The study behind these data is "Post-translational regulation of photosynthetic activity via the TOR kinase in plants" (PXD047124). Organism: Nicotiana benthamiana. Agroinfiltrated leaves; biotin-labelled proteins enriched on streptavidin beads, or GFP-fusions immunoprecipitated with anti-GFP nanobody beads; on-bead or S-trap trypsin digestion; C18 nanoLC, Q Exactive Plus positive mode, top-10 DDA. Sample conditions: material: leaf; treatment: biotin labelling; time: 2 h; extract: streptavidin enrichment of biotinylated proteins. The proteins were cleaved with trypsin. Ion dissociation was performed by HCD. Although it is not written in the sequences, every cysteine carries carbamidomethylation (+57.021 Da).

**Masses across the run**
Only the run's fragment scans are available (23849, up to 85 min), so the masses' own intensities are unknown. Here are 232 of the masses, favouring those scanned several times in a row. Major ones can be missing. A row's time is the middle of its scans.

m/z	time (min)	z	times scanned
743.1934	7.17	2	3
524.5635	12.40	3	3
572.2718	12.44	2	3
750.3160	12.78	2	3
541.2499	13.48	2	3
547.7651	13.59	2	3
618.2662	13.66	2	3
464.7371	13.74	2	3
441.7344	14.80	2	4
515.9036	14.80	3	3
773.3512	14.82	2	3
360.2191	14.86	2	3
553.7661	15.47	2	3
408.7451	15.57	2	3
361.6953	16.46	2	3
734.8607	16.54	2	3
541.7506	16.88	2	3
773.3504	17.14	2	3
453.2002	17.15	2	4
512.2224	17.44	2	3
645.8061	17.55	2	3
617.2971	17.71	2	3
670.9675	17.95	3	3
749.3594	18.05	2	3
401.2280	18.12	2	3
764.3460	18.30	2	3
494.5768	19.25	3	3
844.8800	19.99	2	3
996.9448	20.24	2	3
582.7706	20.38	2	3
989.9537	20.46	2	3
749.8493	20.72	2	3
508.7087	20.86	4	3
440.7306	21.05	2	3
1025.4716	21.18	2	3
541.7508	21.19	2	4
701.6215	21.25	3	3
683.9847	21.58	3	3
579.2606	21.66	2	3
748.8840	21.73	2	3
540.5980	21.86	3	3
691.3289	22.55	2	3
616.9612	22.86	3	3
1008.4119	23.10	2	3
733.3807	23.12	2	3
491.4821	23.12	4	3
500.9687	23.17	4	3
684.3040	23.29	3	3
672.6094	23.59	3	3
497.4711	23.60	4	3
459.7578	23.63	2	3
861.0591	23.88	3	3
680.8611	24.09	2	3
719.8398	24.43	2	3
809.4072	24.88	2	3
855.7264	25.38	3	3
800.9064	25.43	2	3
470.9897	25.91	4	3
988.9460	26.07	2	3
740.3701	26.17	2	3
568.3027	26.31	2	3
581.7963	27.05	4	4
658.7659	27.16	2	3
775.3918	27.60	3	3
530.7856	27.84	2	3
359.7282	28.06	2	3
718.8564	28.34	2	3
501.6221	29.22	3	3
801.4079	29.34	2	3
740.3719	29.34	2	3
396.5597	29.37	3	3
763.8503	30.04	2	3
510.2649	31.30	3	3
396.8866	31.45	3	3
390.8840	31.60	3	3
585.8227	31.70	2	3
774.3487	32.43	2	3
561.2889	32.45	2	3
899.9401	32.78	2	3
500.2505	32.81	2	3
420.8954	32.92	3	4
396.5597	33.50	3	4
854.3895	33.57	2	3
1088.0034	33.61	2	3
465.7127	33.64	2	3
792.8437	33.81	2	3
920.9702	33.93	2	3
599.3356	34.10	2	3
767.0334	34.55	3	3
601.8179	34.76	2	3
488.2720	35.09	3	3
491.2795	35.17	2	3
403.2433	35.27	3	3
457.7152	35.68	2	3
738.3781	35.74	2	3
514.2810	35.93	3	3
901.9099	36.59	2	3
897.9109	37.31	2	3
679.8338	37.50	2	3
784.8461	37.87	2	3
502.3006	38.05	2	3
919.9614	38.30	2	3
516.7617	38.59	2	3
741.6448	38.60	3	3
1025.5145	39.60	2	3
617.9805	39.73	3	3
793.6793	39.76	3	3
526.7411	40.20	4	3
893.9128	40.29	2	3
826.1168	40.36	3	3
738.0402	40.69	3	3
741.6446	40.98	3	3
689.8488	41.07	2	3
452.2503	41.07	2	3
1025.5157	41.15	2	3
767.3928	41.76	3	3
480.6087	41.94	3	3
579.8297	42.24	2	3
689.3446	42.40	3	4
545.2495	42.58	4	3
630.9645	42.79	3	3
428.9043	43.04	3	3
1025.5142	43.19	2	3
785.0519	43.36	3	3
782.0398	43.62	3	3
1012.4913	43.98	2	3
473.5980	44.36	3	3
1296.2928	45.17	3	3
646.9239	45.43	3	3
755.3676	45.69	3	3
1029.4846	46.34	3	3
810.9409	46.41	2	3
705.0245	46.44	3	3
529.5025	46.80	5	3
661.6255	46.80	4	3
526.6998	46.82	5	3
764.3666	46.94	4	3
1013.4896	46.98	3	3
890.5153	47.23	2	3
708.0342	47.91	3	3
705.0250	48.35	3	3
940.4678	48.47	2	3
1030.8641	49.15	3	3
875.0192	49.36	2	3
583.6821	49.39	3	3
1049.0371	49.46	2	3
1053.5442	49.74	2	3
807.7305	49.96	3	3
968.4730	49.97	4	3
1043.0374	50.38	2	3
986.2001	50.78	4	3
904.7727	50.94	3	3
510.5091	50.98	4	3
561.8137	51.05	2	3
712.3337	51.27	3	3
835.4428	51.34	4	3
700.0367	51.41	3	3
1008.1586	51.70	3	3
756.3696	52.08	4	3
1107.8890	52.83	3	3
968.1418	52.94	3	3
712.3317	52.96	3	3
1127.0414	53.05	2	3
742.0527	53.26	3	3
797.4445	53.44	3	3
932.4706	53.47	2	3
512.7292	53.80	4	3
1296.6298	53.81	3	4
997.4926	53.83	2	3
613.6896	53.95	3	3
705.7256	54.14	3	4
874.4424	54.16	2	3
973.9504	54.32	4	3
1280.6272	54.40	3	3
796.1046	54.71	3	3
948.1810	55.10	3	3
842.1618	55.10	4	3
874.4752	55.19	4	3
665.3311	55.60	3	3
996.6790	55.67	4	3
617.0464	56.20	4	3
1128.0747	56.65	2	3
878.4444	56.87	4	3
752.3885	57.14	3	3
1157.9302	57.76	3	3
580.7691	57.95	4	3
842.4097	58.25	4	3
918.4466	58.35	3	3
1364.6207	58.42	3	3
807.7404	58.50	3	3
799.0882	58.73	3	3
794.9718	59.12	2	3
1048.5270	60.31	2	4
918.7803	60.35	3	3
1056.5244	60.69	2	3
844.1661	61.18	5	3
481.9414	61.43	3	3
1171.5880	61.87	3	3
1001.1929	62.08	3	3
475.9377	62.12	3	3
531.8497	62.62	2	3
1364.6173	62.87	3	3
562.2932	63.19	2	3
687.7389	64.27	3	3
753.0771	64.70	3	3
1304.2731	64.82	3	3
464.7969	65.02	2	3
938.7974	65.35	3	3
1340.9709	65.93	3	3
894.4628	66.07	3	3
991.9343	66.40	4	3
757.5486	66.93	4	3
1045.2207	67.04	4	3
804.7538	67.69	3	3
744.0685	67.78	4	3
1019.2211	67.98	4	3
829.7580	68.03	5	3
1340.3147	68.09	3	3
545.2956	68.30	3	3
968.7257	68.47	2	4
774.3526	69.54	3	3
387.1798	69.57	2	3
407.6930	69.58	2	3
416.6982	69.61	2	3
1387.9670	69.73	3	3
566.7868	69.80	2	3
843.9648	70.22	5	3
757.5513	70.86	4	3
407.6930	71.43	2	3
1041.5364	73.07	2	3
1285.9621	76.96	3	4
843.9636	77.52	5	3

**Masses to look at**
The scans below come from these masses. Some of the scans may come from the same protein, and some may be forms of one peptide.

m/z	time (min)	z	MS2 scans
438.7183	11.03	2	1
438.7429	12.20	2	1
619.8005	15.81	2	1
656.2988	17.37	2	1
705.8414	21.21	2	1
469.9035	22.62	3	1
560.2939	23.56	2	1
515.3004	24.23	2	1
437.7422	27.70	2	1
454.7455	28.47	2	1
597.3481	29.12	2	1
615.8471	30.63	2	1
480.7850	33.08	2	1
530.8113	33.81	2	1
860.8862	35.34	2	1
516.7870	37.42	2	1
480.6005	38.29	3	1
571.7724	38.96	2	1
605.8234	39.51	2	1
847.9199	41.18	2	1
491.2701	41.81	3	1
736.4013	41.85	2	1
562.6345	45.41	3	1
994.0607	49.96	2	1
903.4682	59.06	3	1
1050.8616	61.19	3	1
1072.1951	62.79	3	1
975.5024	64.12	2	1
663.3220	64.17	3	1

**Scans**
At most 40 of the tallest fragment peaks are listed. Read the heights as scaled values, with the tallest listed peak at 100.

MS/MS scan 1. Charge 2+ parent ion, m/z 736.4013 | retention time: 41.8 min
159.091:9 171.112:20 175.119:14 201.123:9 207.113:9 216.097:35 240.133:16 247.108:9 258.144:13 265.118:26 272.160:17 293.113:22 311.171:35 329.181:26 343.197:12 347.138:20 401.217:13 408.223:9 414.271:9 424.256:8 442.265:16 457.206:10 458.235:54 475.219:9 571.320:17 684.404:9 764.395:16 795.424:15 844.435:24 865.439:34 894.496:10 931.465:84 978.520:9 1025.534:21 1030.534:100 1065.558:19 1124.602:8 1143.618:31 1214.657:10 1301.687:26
Proposed sequence: AVSAIVSCLLGPER (prob. 0.99)
Labelled peaks: 175.119 y(1); 401.217 y(3); 458.235 y(4); 571.320 y(5); 684.404 y(6); 844.435 y(7); 931.465 y(8); 1030.534 y(9); 1143.618 y(10); 1214.657 y(11); 1301.687 y(12); 171.112 b(2); 258.144 b(3); 329.181 b(4); 442.265 b(5); 240.133 b(3)-H2O; 311.171 b(4)-H2O; 424.256 b(5)-H2O; 414.271 a(5); 272.160 int(SAI); 347.138 int(VSC)

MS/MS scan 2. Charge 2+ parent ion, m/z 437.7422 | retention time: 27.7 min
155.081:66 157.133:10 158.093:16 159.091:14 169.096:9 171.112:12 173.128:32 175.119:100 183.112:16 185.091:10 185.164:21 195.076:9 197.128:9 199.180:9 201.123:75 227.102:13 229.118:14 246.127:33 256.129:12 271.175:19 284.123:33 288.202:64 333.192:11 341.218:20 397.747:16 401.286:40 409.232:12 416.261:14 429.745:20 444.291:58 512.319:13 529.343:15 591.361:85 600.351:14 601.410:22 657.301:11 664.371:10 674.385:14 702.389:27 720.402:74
Proposed sequence: GPEFGVLR (prob. 0.99)
Labelled peaks: 175.119 y(1); 288.202 y(2); 444.291 y(4); 591.361 y(5); 720.402 y(6); 409.232 y(7)++; 155.081 b(2); 284.123 b(3); 158.093 y(1)-NH3; 271.175 y(2)-NH3; 702.389 y(6)-H2O; 256.129 a(3); 227.102 int(PE)

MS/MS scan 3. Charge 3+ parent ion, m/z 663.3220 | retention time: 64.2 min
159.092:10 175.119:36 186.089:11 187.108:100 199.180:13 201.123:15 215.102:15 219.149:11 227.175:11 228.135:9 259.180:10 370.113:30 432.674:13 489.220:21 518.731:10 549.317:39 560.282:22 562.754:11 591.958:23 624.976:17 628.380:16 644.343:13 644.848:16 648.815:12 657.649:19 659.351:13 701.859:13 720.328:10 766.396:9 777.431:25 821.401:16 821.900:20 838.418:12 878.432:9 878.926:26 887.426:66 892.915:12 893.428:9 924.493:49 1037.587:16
Proposed sequence: DVNEQDVLLFIDNIFR, carrying a potassium ion in place of a proton (+37.956 Da) at an undetermined site (prob. 0.40)
Labelled peaks: 175.119 y(1); 549.317 y(4); 777.431 y(6); 924.493 y(7); 1037.587 y(8); 701.859 y(11)++; 887.426 y(14)++; 591.958 y(14)+++; 624.976 y(15)+++; 215.102 b(2); 821.401 y(13)-H2O++; 821.900 y(13)-NH3++; 878.432 y(14)-H2O++; 878.926 y(14)-NH3++; 187.108 a(2); 657.649 p-NH3+++; 199.180 int(LL-CO); 227.175 int(LL); 228.135 int(NI)

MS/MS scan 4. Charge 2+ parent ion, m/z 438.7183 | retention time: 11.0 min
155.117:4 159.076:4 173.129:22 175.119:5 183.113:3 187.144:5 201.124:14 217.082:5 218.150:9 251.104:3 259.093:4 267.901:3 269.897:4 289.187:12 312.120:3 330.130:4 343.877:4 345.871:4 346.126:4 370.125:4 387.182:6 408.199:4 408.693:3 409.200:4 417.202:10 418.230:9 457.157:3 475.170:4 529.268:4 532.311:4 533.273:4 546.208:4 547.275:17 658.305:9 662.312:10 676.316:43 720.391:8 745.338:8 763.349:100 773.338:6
Proposed sequence: LSEEEAAK (prob. 0.99)
Labelled peaks: 218.150 y(2); 289.187 y(3); 418.230 y(4); 547.275 y(5); 676.316 y(6); 763.349 y(7); 201.124 b(2); 529.268 y(5)-H2O; 658.305 y(6)-H2O; 745.338 y(7)-H2O; 183.113 b(2)-H2O; 173.129 a(2); 217.082 int(SE); 259.093 int(EE); 312.120 int(EEA-H2O); 330.130 int(EEA); 346.126 int(SEE); 475.170 int(SEEE)

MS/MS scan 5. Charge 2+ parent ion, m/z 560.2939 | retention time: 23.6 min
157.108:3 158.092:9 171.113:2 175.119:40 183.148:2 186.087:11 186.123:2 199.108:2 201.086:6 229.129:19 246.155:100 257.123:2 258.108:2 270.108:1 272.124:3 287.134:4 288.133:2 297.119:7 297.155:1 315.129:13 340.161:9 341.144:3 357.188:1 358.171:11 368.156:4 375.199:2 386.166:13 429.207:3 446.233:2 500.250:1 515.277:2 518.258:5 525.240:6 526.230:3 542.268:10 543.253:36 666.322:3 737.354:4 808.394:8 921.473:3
Proposed sequence: TPIAAGESAFR (prob. 0.99)
Labelled peaks: 175.119 y(1); 666.322 y(6); 737.354 y(7); 808.394 y(8); 921.473 y(9); 199.108 b(2); 157.108 y(1)-H2O; 158.092 y(1)-NH3; 171.113 a(2)

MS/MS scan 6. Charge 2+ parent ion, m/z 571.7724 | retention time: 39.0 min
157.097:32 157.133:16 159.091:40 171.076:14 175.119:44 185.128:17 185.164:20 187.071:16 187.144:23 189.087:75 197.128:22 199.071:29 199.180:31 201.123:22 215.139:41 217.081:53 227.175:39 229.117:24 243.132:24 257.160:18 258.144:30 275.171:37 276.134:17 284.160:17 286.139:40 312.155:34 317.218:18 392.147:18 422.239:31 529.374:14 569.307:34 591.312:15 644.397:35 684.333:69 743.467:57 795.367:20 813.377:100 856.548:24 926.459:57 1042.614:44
Proposed sequence: DTLEDFFQK (prob. 0.99)
Labelled peaks: 275.171 y(2); 422.239 y(3); 569.307 y(4); 684.333 y(5); 813.377 y(6); 926.459 y(7); 217.081 b(2); 257.160 y(2)-H2O; 258.144 y(2)-NH3; 795.367 y(6)-H2O; 199.071 b(2)-H2O; 312.155 b(3)-H2O; 189.087 a(2); 187.144 int(TL-CO); 197.128 int(TL-H2O); 215.139 int(TL); 243.132 int(LE); 276.134 int(FQ); 392.147 int(EDF)
Another precursor seems to contribute: VGEIVDIVGLK, 2+, precursor 571.34. Ions: 157.097 b(2); 286.139 b(3); 317.218 y(3); 644.397 y(6); 743.467 y(7); 856.548 y(8); 1042.614 y(10)

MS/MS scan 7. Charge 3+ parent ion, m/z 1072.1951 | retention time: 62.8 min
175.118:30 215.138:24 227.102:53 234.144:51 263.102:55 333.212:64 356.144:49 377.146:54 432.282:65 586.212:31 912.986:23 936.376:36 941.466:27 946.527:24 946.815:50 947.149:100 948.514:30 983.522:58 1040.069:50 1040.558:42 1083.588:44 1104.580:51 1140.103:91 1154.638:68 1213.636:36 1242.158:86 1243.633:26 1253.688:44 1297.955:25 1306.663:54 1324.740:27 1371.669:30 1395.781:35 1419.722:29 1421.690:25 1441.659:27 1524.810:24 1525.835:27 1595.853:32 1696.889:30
Proposed sequence: FDNPEEGFAELAADLAEAAVAHCQLIVVSK (prob. 0.99)
Labelled peaks: 234.144 y(2); 333.212 y(3); 432.282 y(4); 946.527 y(8); 1083.588 y(9); 1154.638 y(10); 1253.688 y(11); 1324.740 y(12); 1395.781 y(13); 1524.810 y(14); 1595.853 y(15); 983.522 y(19)++; 1040.069 y(20)++; 1104.580 y(21)++; 1140.103 y(22)++; 1213.636 y(23)++; 1242.158 y(24)++; 1306.663 y(25)++; 1419.722 y(27)++; 946.815 y(27)+++; 263.102 b(2); 377.146 b(3); 936.376 b(8); 1441.659 b(27)++; 586.212 b(5)-NH3; 227.102 int(PE); 356.144 int(PEE); 947.149 y(27)+++ 13C

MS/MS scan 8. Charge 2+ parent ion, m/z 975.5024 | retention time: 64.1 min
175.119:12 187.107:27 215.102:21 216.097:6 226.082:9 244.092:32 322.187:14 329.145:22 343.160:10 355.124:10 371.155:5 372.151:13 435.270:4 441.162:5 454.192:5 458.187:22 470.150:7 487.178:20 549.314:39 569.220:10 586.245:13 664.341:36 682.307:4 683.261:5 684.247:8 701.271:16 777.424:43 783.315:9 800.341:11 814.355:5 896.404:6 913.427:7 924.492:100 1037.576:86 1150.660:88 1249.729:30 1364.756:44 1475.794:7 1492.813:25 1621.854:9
Proposed sequence: DVNEQDVLLFIDNIFR (prob. 0.99)
Labelled peaks: 175.119 y(1); 322.187 y(2); 435.270 y(3); 549.314 y(4); 664.341 y(5); 777.424 y(6); 924.492 y(7); 1037.576 y(8); 1150.660 y(9); 1249.729 y(10); 1364.756 y(11); 1492.813 y(12); 1621.854 y(13); 215.102 b(2); 329.145 b(3); 458.187 b(4); 586.245 b(5); 701.271 b(6); 800.341 b(7); 913.427 b(8); 1475.794 y(12)-NH3; 441.162 b(4)-NH3; 569.220 b(5)-NH3; 683.261 b(6)-H2O; 684.247 b(6)-NH3; 783.315 b(7)-NH3; 896.404 b(8)-NH3; 187.107 a(2); 216.097 int(NE-CO); 226.082 int(NE-H2O); 244.092 int(NE); 343.160 int(VNE); 372.151 int(NEQ); 487.178 int(NEQD)

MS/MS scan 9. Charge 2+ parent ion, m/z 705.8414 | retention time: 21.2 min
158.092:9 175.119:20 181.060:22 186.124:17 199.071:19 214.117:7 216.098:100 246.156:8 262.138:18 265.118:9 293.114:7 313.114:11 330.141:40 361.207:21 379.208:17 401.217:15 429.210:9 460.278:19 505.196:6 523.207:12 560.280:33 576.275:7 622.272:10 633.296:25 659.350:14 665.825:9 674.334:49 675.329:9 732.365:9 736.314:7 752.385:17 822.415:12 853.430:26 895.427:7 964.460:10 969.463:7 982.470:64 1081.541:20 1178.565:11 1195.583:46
Proposed sequence: SQNVETYEVVDK (prob. 0.99)
Labelled peaks: 262.138 y(2); 361.207 y(3); 460.278 y(4); 752.385 y(6); 853.430 y(7); 982.470 y(8); 1081.541 y(9); 1195.583 y(10); 216.098 b(2); 330.141 b(3); 429.210 b(4); 964.460 y(8)-H2O; 1178.565 y(10)-NH3; 199.071 b(2)-NH3; 313.114 b(3)-NH3; 401.217 a(4); 186.124 int(NV-CO); 214.117 int(NV); 265.118 int(TY); 293.114 int(YE); 523.207 int(ETYE)

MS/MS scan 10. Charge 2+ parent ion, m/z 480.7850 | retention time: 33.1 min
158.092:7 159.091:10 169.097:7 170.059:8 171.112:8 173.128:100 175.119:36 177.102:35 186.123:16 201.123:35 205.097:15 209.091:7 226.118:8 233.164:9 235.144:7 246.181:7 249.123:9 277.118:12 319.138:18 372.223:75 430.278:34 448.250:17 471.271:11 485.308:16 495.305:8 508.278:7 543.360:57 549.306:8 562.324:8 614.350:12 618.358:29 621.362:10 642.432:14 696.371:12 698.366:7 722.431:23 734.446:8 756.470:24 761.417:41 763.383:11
Proposed sequence: GFNVIAIAR (prob. 0.99)
Labelled peaks: 175.119 y(1); 430.278 y(4); 543.360 y(5); 642.432 y(6); 756.470 y(7); 205.097 b(2); 319.138 b(3); 158.092 y(1)-NH3; 177.102 a(2)

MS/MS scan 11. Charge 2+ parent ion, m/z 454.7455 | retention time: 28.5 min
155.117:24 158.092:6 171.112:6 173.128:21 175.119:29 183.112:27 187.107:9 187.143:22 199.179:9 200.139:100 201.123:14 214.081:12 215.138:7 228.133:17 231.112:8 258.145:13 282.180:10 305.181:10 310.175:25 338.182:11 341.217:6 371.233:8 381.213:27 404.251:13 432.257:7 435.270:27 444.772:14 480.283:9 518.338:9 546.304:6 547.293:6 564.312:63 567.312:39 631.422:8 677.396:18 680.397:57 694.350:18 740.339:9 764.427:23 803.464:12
Proposed sequence: GSSLEFLR (prob. 0.98)
Labelled peaks: 175.119 y(1); 435.270 y(3); 564.312 y(4); 677.396 y(5); 764.427 y(6); 158.092 y(1)-NH3; 546.304 y(4)-H2O; 214.081 b(3)-H2O

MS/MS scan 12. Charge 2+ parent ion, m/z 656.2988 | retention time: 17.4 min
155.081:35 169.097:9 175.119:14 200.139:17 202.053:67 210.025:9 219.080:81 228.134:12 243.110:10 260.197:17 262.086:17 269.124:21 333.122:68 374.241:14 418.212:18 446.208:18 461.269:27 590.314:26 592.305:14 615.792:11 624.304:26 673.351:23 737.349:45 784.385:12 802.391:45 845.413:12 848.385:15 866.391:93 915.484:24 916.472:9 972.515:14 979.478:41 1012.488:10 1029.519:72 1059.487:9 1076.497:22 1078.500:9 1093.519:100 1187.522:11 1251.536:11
Proposed sequence: AM(ox)NLEM(ox)ESNLK (prob. 0.99)
Labelled peaks: 260.197 y(2); 374.241 y(3); 461.269 y(4); 590.314 y(5); 737.349 y(6); 866.391 y(7); 979.478 y(8); 1093.519 y(9); 219.080 b(2); 333.122 b(3); 446.208 b(4); 673.351 y(6)-CH4SO; 802.391 y(7)-CH4SO; 848.385 y(7)-H2O; 915.484 y(8)-CH4SO; 1029.519 y(9)-CH4SO; 1076.497 y(9)-NH3; 155.081 b(2)-CH4SO; 269.124 b(3)-CH4SO; 418.212 a(4); 624.304 p-CH4SO++; 200.139 int(NL-CO); 228.134 int(NL); 262.086 int(M(ox)N)

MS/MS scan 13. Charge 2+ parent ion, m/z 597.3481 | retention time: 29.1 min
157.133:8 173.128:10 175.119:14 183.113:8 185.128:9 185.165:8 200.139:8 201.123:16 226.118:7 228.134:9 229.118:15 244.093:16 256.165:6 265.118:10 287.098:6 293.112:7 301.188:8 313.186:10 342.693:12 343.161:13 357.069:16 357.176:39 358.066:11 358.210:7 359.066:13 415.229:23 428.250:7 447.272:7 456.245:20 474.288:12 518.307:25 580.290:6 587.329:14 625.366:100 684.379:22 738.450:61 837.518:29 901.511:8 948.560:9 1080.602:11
Proposed sequence: IN(deam)QVLPIGGPGK (prob. 0.95)
Labelled peaks: 301.188 y(3); 358.210 y(4); 415.229 y(5); 625.366 y(7); 313.186 y(7)++; 738.450 y(8); 837.518 y(9); 1080.602 y(11); 229.118 b(2); 357.176 b(3); 456.245 b(4); 201.123 a(2); 428.250 a(4); 200.139 int(QV-CO); 228.134 int(QV); 244.093 int(N(deam)Q); 343.161 int(N(deam)QV)

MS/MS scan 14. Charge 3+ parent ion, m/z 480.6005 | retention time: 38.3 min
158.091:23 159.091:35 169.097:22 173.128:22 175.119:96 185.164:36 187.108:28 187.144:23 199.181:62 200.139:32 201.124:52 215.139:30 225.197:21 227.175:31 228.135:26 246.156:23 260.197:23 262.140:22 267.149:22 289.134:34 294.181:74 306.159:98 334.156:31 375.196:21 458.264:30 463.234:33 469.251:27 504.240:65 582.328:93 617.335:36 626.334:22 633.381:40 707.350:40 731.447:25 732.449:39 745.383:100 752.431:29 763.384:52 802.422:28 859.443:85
Proposed sequence: KPENLLGALEEAR (prob. 0.99)
Labelled peaks: 175.119 y(1); 246.156 y(2); 375.196 y(3); 504.240 y(4); 745.383 y(7); 582.328 b(5); 752.431 b(7); 158.091 y(1)-NH3; 169.097 b(3)-H2O++

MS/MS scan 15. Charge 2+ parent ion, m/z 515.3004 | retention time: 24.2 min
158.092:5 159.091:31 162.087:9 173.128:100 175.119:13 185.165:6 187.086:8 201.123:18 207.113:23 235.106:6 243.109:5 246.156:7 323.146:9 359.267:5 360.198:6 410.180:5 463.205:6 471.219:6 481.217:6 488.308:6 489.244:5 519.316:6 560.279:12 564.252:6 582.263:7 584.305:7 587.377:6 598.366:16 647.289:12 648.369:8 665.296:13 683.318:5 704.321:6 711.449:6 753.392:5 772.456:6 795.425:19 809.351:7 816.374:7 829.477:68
Proposed sequence: SLGGQVELVK (prob. 0.99)
Labelled peaks: 359.267 y(3); 488.308 y(4); 587.377 y(5); 772.456 y(7); 829.477 y(8); 201.123 b(2); 173.128 a(2); 243.109 int(GGQ)
Another precursor seems to contribute: RLASIGLENTEANR, 3+, precursor 515.28. Ions: 175.119 y(1); 360.198 y(3); 489.244 y(4); 598.366 b(6); 711.449 b(7)

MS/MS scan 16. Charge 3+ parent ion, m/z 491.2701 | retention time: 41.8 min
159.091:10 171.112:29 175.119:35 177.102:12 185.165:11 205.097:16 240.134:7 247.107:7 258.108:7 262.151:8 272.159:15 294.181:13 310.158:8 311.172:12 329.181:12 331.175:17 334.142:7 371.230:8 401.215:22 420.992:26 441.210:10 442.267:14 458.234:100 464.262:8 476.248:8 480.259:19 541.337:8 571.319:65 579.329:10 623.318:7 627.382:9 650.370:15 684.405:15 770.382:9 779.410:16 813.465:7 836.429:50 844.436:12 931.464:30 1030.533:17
The same neutral mass as scan 1, at another charge and at about the same time. The peaks in common include that scan's y(1), y(3), y(4), y(5), y(6), y(7), y(8) and y(9).
Proposed sequence: AVSAIVSCLLGPER (prob. 0.99)
Labelled peaks: 175.119 y(1); 401.215 y(3); 458.234 y(4); 571.319 y(5); 684.405 y(6); 844.436 y(7); 931.464 y(8); 1030.533 y(9); 171.112 b(2); 329.181 b(4); 442.267 b(5); 541.337 b(6); 441.210 y(4)-NH3; 240.134 b(3)-H2O; 311.172 b(4)-H2O; 770.382 b(8)-H2O; 272.159 int(SAI); 371.230 int(VSAI)
Another precursor seems to contribute: FGEAVWFK, 2+, precursor 492.25. Ions: 205.097 b(2); 294.181 y(2); 334.142 b(3); 480.259 y(3); 579.329 y(4); 650.370 y(5); 779.410 y(6); 836.429 y(7)

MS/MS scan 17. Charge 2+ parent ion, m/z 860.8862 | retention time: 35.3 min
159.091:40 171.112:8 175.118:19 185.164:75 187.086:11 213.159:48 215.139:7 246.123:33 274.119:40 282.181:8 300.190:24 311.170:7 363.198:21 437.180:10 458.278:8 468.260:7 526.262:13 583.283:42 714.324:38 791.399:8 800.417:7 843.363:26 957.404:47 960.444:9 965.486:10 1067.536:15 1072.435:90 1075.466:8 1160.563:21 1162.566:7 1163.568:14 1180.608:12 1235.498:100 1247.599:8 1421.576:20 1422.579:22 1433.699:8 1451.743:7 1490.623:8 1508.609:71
Proposed sequence: LVSWYDNEMGYSTR (prob. 0.99)
Labelled peaks: 175.118 y(1); 363.198 y(3); 526.262 y(4); 583.283 y(5); 714.324 y(6); 843.363 y(7); 957.404 y(8); 1072.435 y(9); 1235.498 y(10); 1421.576 y(11); 1508.609 y(12); 213.159 b(2); 300.190 b(3); 282.181 b(3)-H2O; 468.260 b(4)-H2O; 185.164 a(2); 246.123 int(SW-CO); 274.119 int(SW); 437.180 int(SWY); 159.091 imm. W; 1422.579 y(11) 13C

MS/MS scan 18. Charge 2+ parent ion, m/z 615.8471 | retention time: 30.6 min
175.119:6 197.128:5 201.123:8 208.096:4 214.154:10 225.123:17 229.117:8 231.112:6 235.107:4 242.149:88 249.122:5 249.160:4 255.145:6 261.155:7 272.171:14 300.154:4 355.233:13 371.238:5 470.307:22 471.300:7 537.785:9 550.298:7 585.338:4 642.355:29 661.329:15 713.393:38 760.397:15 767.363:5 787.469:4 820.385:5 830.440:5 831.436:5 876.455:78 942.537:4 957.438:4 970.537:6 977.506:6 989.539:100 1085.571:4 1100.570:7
Proposed sequence: IQIYAGDVVPR (prob. 0.99)
Labelled peaks: 175.119 y(1); 272.171 y(2); 371.238 y(3); 470.307 y(4); 585.338 y(5); 642.355 y(6); 713.393 y(7); 876.455 y(8); 989.539 y(9); 242.149 b(2); 355.233 b(3); 255.145 y(2)-NH3; 1100.570 y(10)-NH3; 550.298 y(10)-H2O++; 225.123 b(2)-NH3; 214.154 a(2); 197.128 int(VP); 235.107 int(YA)

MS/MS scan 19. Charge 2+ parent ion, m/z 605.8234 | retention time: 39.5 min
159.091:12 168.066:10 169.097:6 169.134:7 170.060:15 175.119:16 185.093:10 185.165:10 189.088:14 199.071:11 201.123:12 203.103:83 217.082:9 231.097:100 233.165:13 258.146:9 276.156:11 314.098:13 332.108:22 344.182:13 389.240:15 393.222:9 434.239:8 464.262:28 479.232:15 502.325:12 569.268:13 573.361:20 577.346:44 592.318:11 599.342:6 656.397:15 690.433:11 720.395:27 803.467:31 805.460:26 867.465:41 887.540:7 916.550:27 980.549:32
Proposed sequence: TELFM(ox)ALIEK (prob. 0.99)
Labelled peaks: 276.156 y(2); 389.240 y(3); 502.325 y(4); 573.361 y(5); 720.395 y(6); 867.465 y(7); 434.239 y(7)++; 980.549 y(8); 231.097 b(2); 344.182 b(3); 258.146 y(2)-H2O; 656.397 y(6)-CH4SO; 803.467 y(7)-CH4SO; 916.550 y(8)-CH4SO; 203.103 a(2); 479.232 int(LFM(ox)A)

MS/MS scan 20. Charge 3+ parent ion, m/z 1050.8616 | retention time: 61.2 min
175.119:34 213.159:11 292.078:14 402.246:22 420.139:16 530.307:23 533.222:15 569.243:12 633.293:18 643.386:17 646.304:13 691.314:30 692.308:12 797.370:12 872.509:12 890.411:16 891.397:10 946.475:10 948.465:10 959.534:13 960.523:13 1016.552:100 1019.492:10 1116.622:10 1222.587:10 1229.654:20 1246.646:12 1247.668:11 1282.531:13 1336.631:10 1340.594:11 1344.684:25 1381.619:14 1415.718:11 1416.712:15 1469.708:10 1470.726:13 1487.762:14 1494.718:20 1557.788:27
Proposed sequence: MCQLLDEYTQVLVAAADNVGSTQLQNIR (prob. 0.99)
Labelled peaks: 175.119 y(1); 402.246 y(3); 530.307 y(4); 643.386 y(5); 872.509 y(7); 959.534 y(8); 1016.552 y(9); 1229.654 y(11); 1344.684 y(12); 1415.718 y(13); 1557.788 y(15); 292.078 b(2); 420.139 b(3); 533.222 b(4); 646.304 b(5); 1282.531 b(10); 1381.619 b(11); 1494.718 b(12); 1469.708 y(14)-NH3; 213.159 int(VL); 1416.712 y(13) 13C

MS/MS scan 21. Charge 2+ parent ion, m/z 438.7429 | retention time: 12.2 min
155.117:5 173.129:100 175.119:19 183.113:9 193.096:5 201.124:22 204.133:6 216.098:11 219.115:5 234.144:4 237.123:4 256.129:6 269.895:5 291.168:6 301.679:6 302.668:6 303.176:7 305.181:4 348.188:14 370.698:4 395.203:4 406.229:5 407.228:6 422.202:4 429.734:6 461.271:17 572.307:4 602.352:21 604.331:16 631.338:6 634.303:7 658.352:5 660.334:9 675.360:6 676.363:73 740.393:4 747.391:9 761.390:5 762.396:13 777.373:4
Proposed sequence: TVSQLGSGK (prob. 0.99)
Labelled peaks: 204.133 y(2); 291.168 y(3); 348.188 y(4); 461.271 y(5); 676.363 y(7); 201.124 b(2); 572.307 y(6)-NH3; 658.352 y(7)-H2O; 183.113 b(2)-H2O; 173.129 a(2); 429.734 p-H2O++; 216.098 int(SQ)

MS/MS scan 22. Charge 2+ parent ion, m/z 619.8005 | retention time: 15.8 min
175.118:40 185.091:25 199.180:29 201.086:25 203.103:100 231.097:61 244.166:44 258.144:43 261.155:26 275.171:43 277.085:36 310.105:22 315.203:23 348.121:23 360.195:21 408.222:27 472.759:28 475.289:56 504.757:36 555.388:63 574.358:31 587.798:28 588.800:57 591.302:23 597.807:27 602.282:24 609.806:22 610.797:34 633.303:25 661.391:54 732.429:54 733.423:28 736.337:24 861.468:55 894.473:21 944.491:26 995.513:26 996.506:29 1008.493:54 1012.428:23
Proposed sequence: TEM(ox)EASVSLQK (prob. 0.99)
Labelled peaks: 275.171 y(2); 475.289 y(4); 574.358 y(5); 661.391 y(6); 732.429 y(7); 861.468 y(8); 1008.493 y(9); 504.757 y(9)++; 231.097 b(2); 258.144 y(2)-NH3; 472.759 y(9)-CH4SO++; 203.103 a(2); 587.798 p-CH4SO++; 610.797 p-H2O++; 201.086 int(EA); 277.085 int(EM(ox)); 348.121 int(M(ox)EA)

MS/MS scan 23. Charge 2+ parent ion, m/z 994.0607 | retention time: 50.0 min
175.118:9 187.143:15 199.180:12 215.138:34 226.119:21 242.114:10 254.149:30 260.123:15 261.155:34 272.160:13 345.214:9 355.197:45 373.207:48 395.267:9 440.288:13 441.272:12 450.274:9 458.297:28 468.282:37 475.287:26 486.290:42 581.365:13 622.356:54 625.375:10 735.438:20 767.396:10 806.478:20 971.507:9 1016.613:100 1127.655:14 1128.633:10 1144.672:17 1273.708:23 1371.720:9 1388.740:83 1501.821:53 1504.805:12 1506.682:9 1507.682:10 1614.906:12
Proposed sequence: ITGTLIDEQPLAIFTINK (prob. 0.99)
Labelled peaks: 261.155 y(2); 475.287 y(4); 622.356 y(5); 735.438 y(6); 806.478 y(7); 1016.613 y(9); 1144.672 y(10); 1273.708 y(11); 1388.740 y(12); 1501.821 y(13); 1614.906 y(14); 215.138 b(2); 272.160 b(3); 373.207 b(4); 486.290 b(5); 971.507 b(9); 1127.655 y(10)-NH3; 1371.720 y(12)-NH3; 254.149 b(3)-H2O; 355.197 b(4)-H2O; 468.282 b(5)-H2O; 581.365 b(6)-H2O; 187.143 a(2); 345.214 a(4); 458.297 a(5); 226.119 int(QP); 242.114 int(TGT-H2O); 260.123 int(TGT); 395.267 int(PLAI)

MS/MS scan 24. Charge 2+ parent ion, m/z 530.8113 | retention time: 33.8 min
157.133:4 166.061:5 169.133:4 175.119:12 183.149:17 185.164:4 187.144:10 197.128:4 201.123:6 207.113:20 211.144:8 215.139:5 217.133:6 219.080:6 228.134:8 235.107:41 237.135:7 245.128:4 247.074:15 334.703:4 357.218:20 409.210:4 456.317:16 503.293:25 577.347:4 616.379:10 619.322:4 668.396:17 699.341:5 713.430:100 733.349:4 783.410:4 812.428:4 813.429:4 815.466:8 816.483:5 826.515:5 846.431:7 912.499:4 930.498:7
Proposed sequence: YAIPISLAGR (prob. 0.99)
Labelled peaks: 175.119 y(1); 503.293 y(5); 616.379 y(6); 713.430 y(7); 357.218 y(7)++; 826.515 y(8); 235.107 b(2); 207.113 a(2); 183.149 int(IP-CO); 201.123 int(IS); 211.144 int(IP)

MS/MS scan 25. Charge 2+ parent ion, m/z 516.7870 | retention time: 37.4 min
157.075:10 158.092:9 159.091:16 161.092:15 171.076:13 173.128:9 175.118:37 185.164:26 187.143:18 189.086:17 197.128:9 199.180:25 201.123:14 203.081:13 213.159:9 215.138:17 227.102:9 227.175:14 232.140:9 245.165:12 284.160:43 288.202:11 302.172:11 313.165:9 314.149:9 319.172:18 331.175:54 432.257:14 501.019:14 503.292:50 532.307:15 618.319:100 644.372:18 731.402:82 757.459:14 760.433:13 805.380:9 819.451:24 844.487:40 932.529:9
Proposed sequence: STLLDALSGR (prob. 0.99)
Labelled peaks: 175.118 y(1); 232.140 y(2); 319.172 y(3); 432.257 y(4); 503.292 y(5); 618.319 y(6); 731.402 y(7); 844.487 y(8); 189.086 b(2); 302.172 b(3); 158.092 y(1)-NH3; 171.076 b(2)-H2O; 284.160 b(3)-H2O; 161.092 a(2); 173.128 int(LS-CO); 187.143 int(TL-CO); 197.128 int(TL-H2O); 199.180 int(LL-CO); 201.123 int(LS); 215.138 int(TL); 227.175 int(LL)

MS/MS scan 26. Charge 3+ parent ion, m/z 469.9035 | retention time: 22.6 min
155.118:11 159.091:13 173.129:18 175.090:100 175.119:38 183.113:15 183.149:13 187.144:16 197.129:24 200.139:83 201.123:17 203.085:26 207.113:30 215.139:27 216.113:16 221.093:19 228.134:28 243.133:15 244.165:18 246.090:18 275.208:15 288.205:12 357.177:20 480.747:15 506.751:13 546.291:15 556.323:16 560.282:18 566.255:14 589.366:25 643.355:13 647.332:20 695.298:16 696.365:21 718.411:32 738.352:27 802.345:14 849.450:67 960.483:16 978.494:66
Proposed sequence: AMNLEMESNLKK (prob. 0.99)
Labelled peaks: 275.208 y(2); 589.366 y(5); 718.411 y(6); 849.450 y(7); 978.494 y(8); 546.291 y(9)++; 203.085 b(2); 960.483 y(8)-H2O; 480.747 y(8)-H2O++; 175.090 a(2); 357.177 int(NLE)

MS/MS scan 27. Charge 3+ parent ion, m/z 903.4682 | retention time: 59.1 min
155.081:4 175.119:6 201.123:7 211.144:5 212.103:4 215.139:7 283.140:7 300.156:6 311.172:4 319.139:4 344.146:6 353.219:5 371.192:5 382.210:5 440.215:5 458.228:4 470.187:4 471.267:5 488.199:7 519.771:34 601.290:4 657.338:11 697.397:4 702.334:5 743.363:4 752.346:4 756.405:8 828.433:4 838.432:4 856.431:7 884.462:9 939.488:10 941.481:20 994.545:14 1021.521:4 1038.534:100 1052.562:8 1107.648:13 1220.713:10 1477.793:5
Proposed sequence: AALDSIDGITIGSLDDIPGGAVTSFFR (prob. 0.90)
Labelled peaks: 175.119 y(1); 657.338 y(5); 756.405 y(6); 884.462 y(8); 941.481 y(9); 1038.534 y(10); 519.771 y(10)++; 371.192 b(4); 458.228 b(5); 743.363 b(8); 856.431 b(9); 1021.521 y(10)-NH3; 440.215 b(5)-H2O; 838.432 b(9)-H2O; 939.488 b(10)-H2O; 1052.562 b(11)-H2O; 155.081 int(PG); 201.123 int(SI); 211.144 int(IP); 212.103 int(PGG); 215.139 int(IT); 283.140 int(PGGA); 300.156 int(ALD); 344.146 int(LDD); 382.210 int(PGGAV)

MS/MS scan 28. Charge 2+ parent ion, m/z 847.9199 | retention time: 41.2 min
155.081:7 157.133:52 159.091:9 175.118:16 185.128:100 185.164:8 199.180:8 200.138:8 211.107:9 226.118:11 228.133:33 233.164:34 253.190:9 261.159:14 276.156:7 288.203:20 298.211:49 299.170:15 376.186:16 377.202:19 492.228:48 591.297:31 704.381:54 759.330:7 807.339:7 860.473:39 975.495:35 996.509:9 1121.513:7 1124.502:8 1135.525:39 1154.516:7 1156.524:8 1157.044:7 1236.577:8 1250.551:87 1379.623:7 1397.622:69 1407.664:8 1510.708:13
Proposed sequence: ALLFDCDGVLVDTEK (prob. 0.99)
Labelled peaks: 276.156 y(2); 377.202 y(3); 492.228 y(4); 591.297 y(5); 704.381 y(6); 860.473 y(8); 975.495 y(9); 1135.525 y(10); 1250.551 y(11); 1397.622 y(12); 1510.708 y(13); 185.128 b(2); 298.211 b(3); 1379.623 y(12)-H2O; 157.133 a(2); 233.164 int(LF-CO); 261.159 int(LF); 376.186 int(LFD)

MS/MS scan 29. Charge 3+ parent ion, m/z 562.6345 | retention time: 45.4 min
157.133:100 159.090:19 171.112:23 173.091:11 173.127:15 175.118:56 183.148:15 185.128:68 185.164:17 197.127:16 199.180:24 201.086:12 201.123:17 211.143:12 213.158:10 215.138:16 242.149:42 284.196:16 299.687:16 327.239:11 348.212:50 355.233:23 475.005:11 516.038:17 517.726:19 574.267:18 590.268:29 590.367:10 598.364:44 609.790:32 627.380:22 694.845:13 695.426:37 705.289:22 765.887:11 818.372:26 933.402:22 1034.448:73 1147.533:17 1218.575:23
Proposed sequence: ALLGIAITDIDHYDR (prob. 0.99)
Labelled peaks: 175.118 y(1); 590.268 y(4); 705.289 y(5); 818.372 y(6); 933.402 y(7); 1034.448 y(8); 517.726 y(8)++; 1147.533 y(9); 574.267 y(9)++; 1218.575 y(10); 609.790 y(10)++; 694.845 y(12)++; 185.128 b(2); 355.233 b(4); 157.133 a(2); 327.239 a(4); 171.112 int(LG); 197.127 int(IT-H2O); 215.138 int(IT); 242.149 int(GIA); 284.196 int(LLG)

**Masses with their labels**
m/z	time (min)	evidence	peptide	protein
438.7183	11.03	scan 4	LSEEEAAK	Acyl-coenzyme A oxidase (A0A1U7X3Q7)
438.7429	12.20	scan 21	TVSQLGSGK	Acyl-coenzyme A oxidase (A0A1U7X3Q7)
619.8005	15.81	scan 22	TEM(ox)EASVSLQK	Probable ADP-ribosylation factor GTPase-activating protein AGD8 (A0A1U7YGD3)
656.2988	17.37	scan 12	AM(ox)NLEM(ox)ESNLK	atpB
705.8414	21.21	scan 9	SQNVETYEVVDK	isoleucine--tRNA ligase (A0A1S3XHC9)
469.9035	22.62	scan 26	AMNLEMESNLKK	atpB
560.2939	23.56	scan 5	TPIAAGESAFR	9-lox
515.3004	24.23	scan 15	SLGGQVELVK	Divinyl chlorophyllide a 8-vinyl-reductase, chloroplastic (A0A1U7VEP6)
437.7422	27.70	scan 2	GPEFGVLR	isoleucine--tRNA ligase (A0A1S3XHC9)
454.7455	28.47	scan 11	GSSLEFLR	Protein LOW PSII ACCUMULATION 3, chloroplastic (A0A1U7VEL9)
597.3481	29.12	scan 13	IN(deam)QVLPIGGPGK	Divinyl chlorophyllide a 8-vinyl-reductase, chloroplastic (A0A1U7VEP6)
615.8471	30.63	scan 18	IQIYAGDVVPR	Haloacid dehalogenase-like hydrolase domain-containing protein At3g48420 (A0A1U7XN87)
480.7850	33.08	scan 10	GFNVIAIAR	Divinyl chlorophyllide a 8-vinyl-reductase, chloroplastic (A0A1U7VEP6)
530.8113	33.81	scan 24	YAIPISLAGR	RNA helicase (A0A1U7W4Y3)
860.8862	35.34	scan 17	LVSWYDNEMGYSTR	Glyceraldehyde-3-phosphate dehydrogenase (A0A1U7XQW1)
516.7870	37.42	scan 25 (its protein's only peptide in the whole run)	STLLDALSGR	ABC transporter G family member 11 (A0A1U7X3A0) (rests on one peptide)
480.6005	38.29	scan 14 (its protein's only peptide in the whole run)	KPENLLGALEEAR	Probable alanine--tRNA ligase, chloroplastic (A0A1U7W1I3) (rests on one peptide)
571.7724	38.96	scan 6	DTLEDFFQK	Divinyl chlorophyllide a 8-vinyl-reductase, chloroplastic (A0A1U7VEP6)
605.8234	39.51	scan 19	TELFM(ox)ALIEK	Haloacid dehalogenase-like hydrolase domain-containing protein At3g48420 (A0A1U7XN87)
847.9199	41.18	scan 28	ALLFDCDGVLVDTEK	Haloacid dehalogenase-like hydrolase domain-containing protein At3g48420 (A0A1U7XN87)
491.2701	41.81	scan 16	AVSAIVSCLLGPER	Haloacid dehalogenase-like hydrolase domain-containing protein At3g48420 (A0A1U7XN87)
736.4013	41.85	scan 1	AVSAIVSCLLGPER	Haloacid dehalogenase-like hydrolase domain-containing protein At3g48420 (A0A1U7XN87)
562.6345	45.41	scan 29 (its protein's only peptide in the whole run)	ALLGIAITDIDHYDR	Uncharacterized protein LOC104244914 (A0A1U7YIT3) (rests on one peptide)
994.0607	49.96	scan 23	ITGTLIDEQPLAIFTINK	Fasciclin-like arabinogalactan protein 1 (A0A1U7VN35)
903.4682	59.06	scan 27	AALDSIDGITIGSLDDIPGGAVTSFFR	Protein LOW PSII ACCUMULATION 3, chloroplastic (A0A1U7VEL9)
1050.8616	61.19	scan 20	MCQLLDEYTQVLVAAADNVGSTQLQNIR	60S acidic ribosomal protein P0 (A0A1U7XYU9)
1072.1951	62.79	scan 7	FDNPEEGFAELAADLAEAAVAHCQLIVVSK	Acyl-coenzyme A oxidase (A0A1U7X3Q7)
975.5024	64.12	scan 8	DVNEQDVLLFIDNIFR	atpB
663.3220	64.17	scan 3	DVNEQDVLLFIDNIFR with a potassium ion in place of a proton (+37.956 Da) (unlocalised) (only a guess)	atpB, if the peptide is right

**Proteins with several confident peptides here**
- Scans 1, 16, 18, 19 and 28: 4 peptides of Haloacid dehalogenase-like hydrolase domain-containing protein At3g48420 (LOC104238432, A0A1U7XN87, Nicotiana sylvestris). These scans cover residues 76-90, 160-169, 202-215 and 219-229 of its 317 residues.
- Scans 2 and 9: 2 peptides of isoleucine--tRNA ligase (LOC107765258, A0A1S3XHC9, Nicotiana tabacum). These scans cover residues 299-310 and 544-551 of its 1182 residues.
- Scans 4, 7 and 21: 3 peptides of Acyl-coenzyme A oxidase (LOC104233747, A0A1U7X3Q7, Nicotiana sylvestris). These scans cover residues 81-88, 441-449 and 505-534 of its 664 residues.
- Scans 6, 10, 13 and 15: 4 peptides of Divinyl chlorophyllide a 8-vinyl-reductase, chloroplastic (LOC104215321, A0A1U7VEP6, Nicotiana sylvestris). These scans cover residues 106-114, 248-257, 295-306 and 391-399 of its 416 residues.
- Scans 8, 12 and 26: 3 peptides of ATP synthase subunit beta, chloroplastic (atpB, Q3C1J5, Nicotiana sylvestris). These scans cover residues 262-277 and 487-498 of its 498 residues. Scan 3 may belong here too.
- Scans 11 and 27: 2 peptides of Protein LOW PSII ACCUMULATION 3, chloroplastic (LOC104216462, A0A1U7VEL9, Nicotiana sylvestris). These scans cover residues 160-186 and 348-355 of its 378 residues.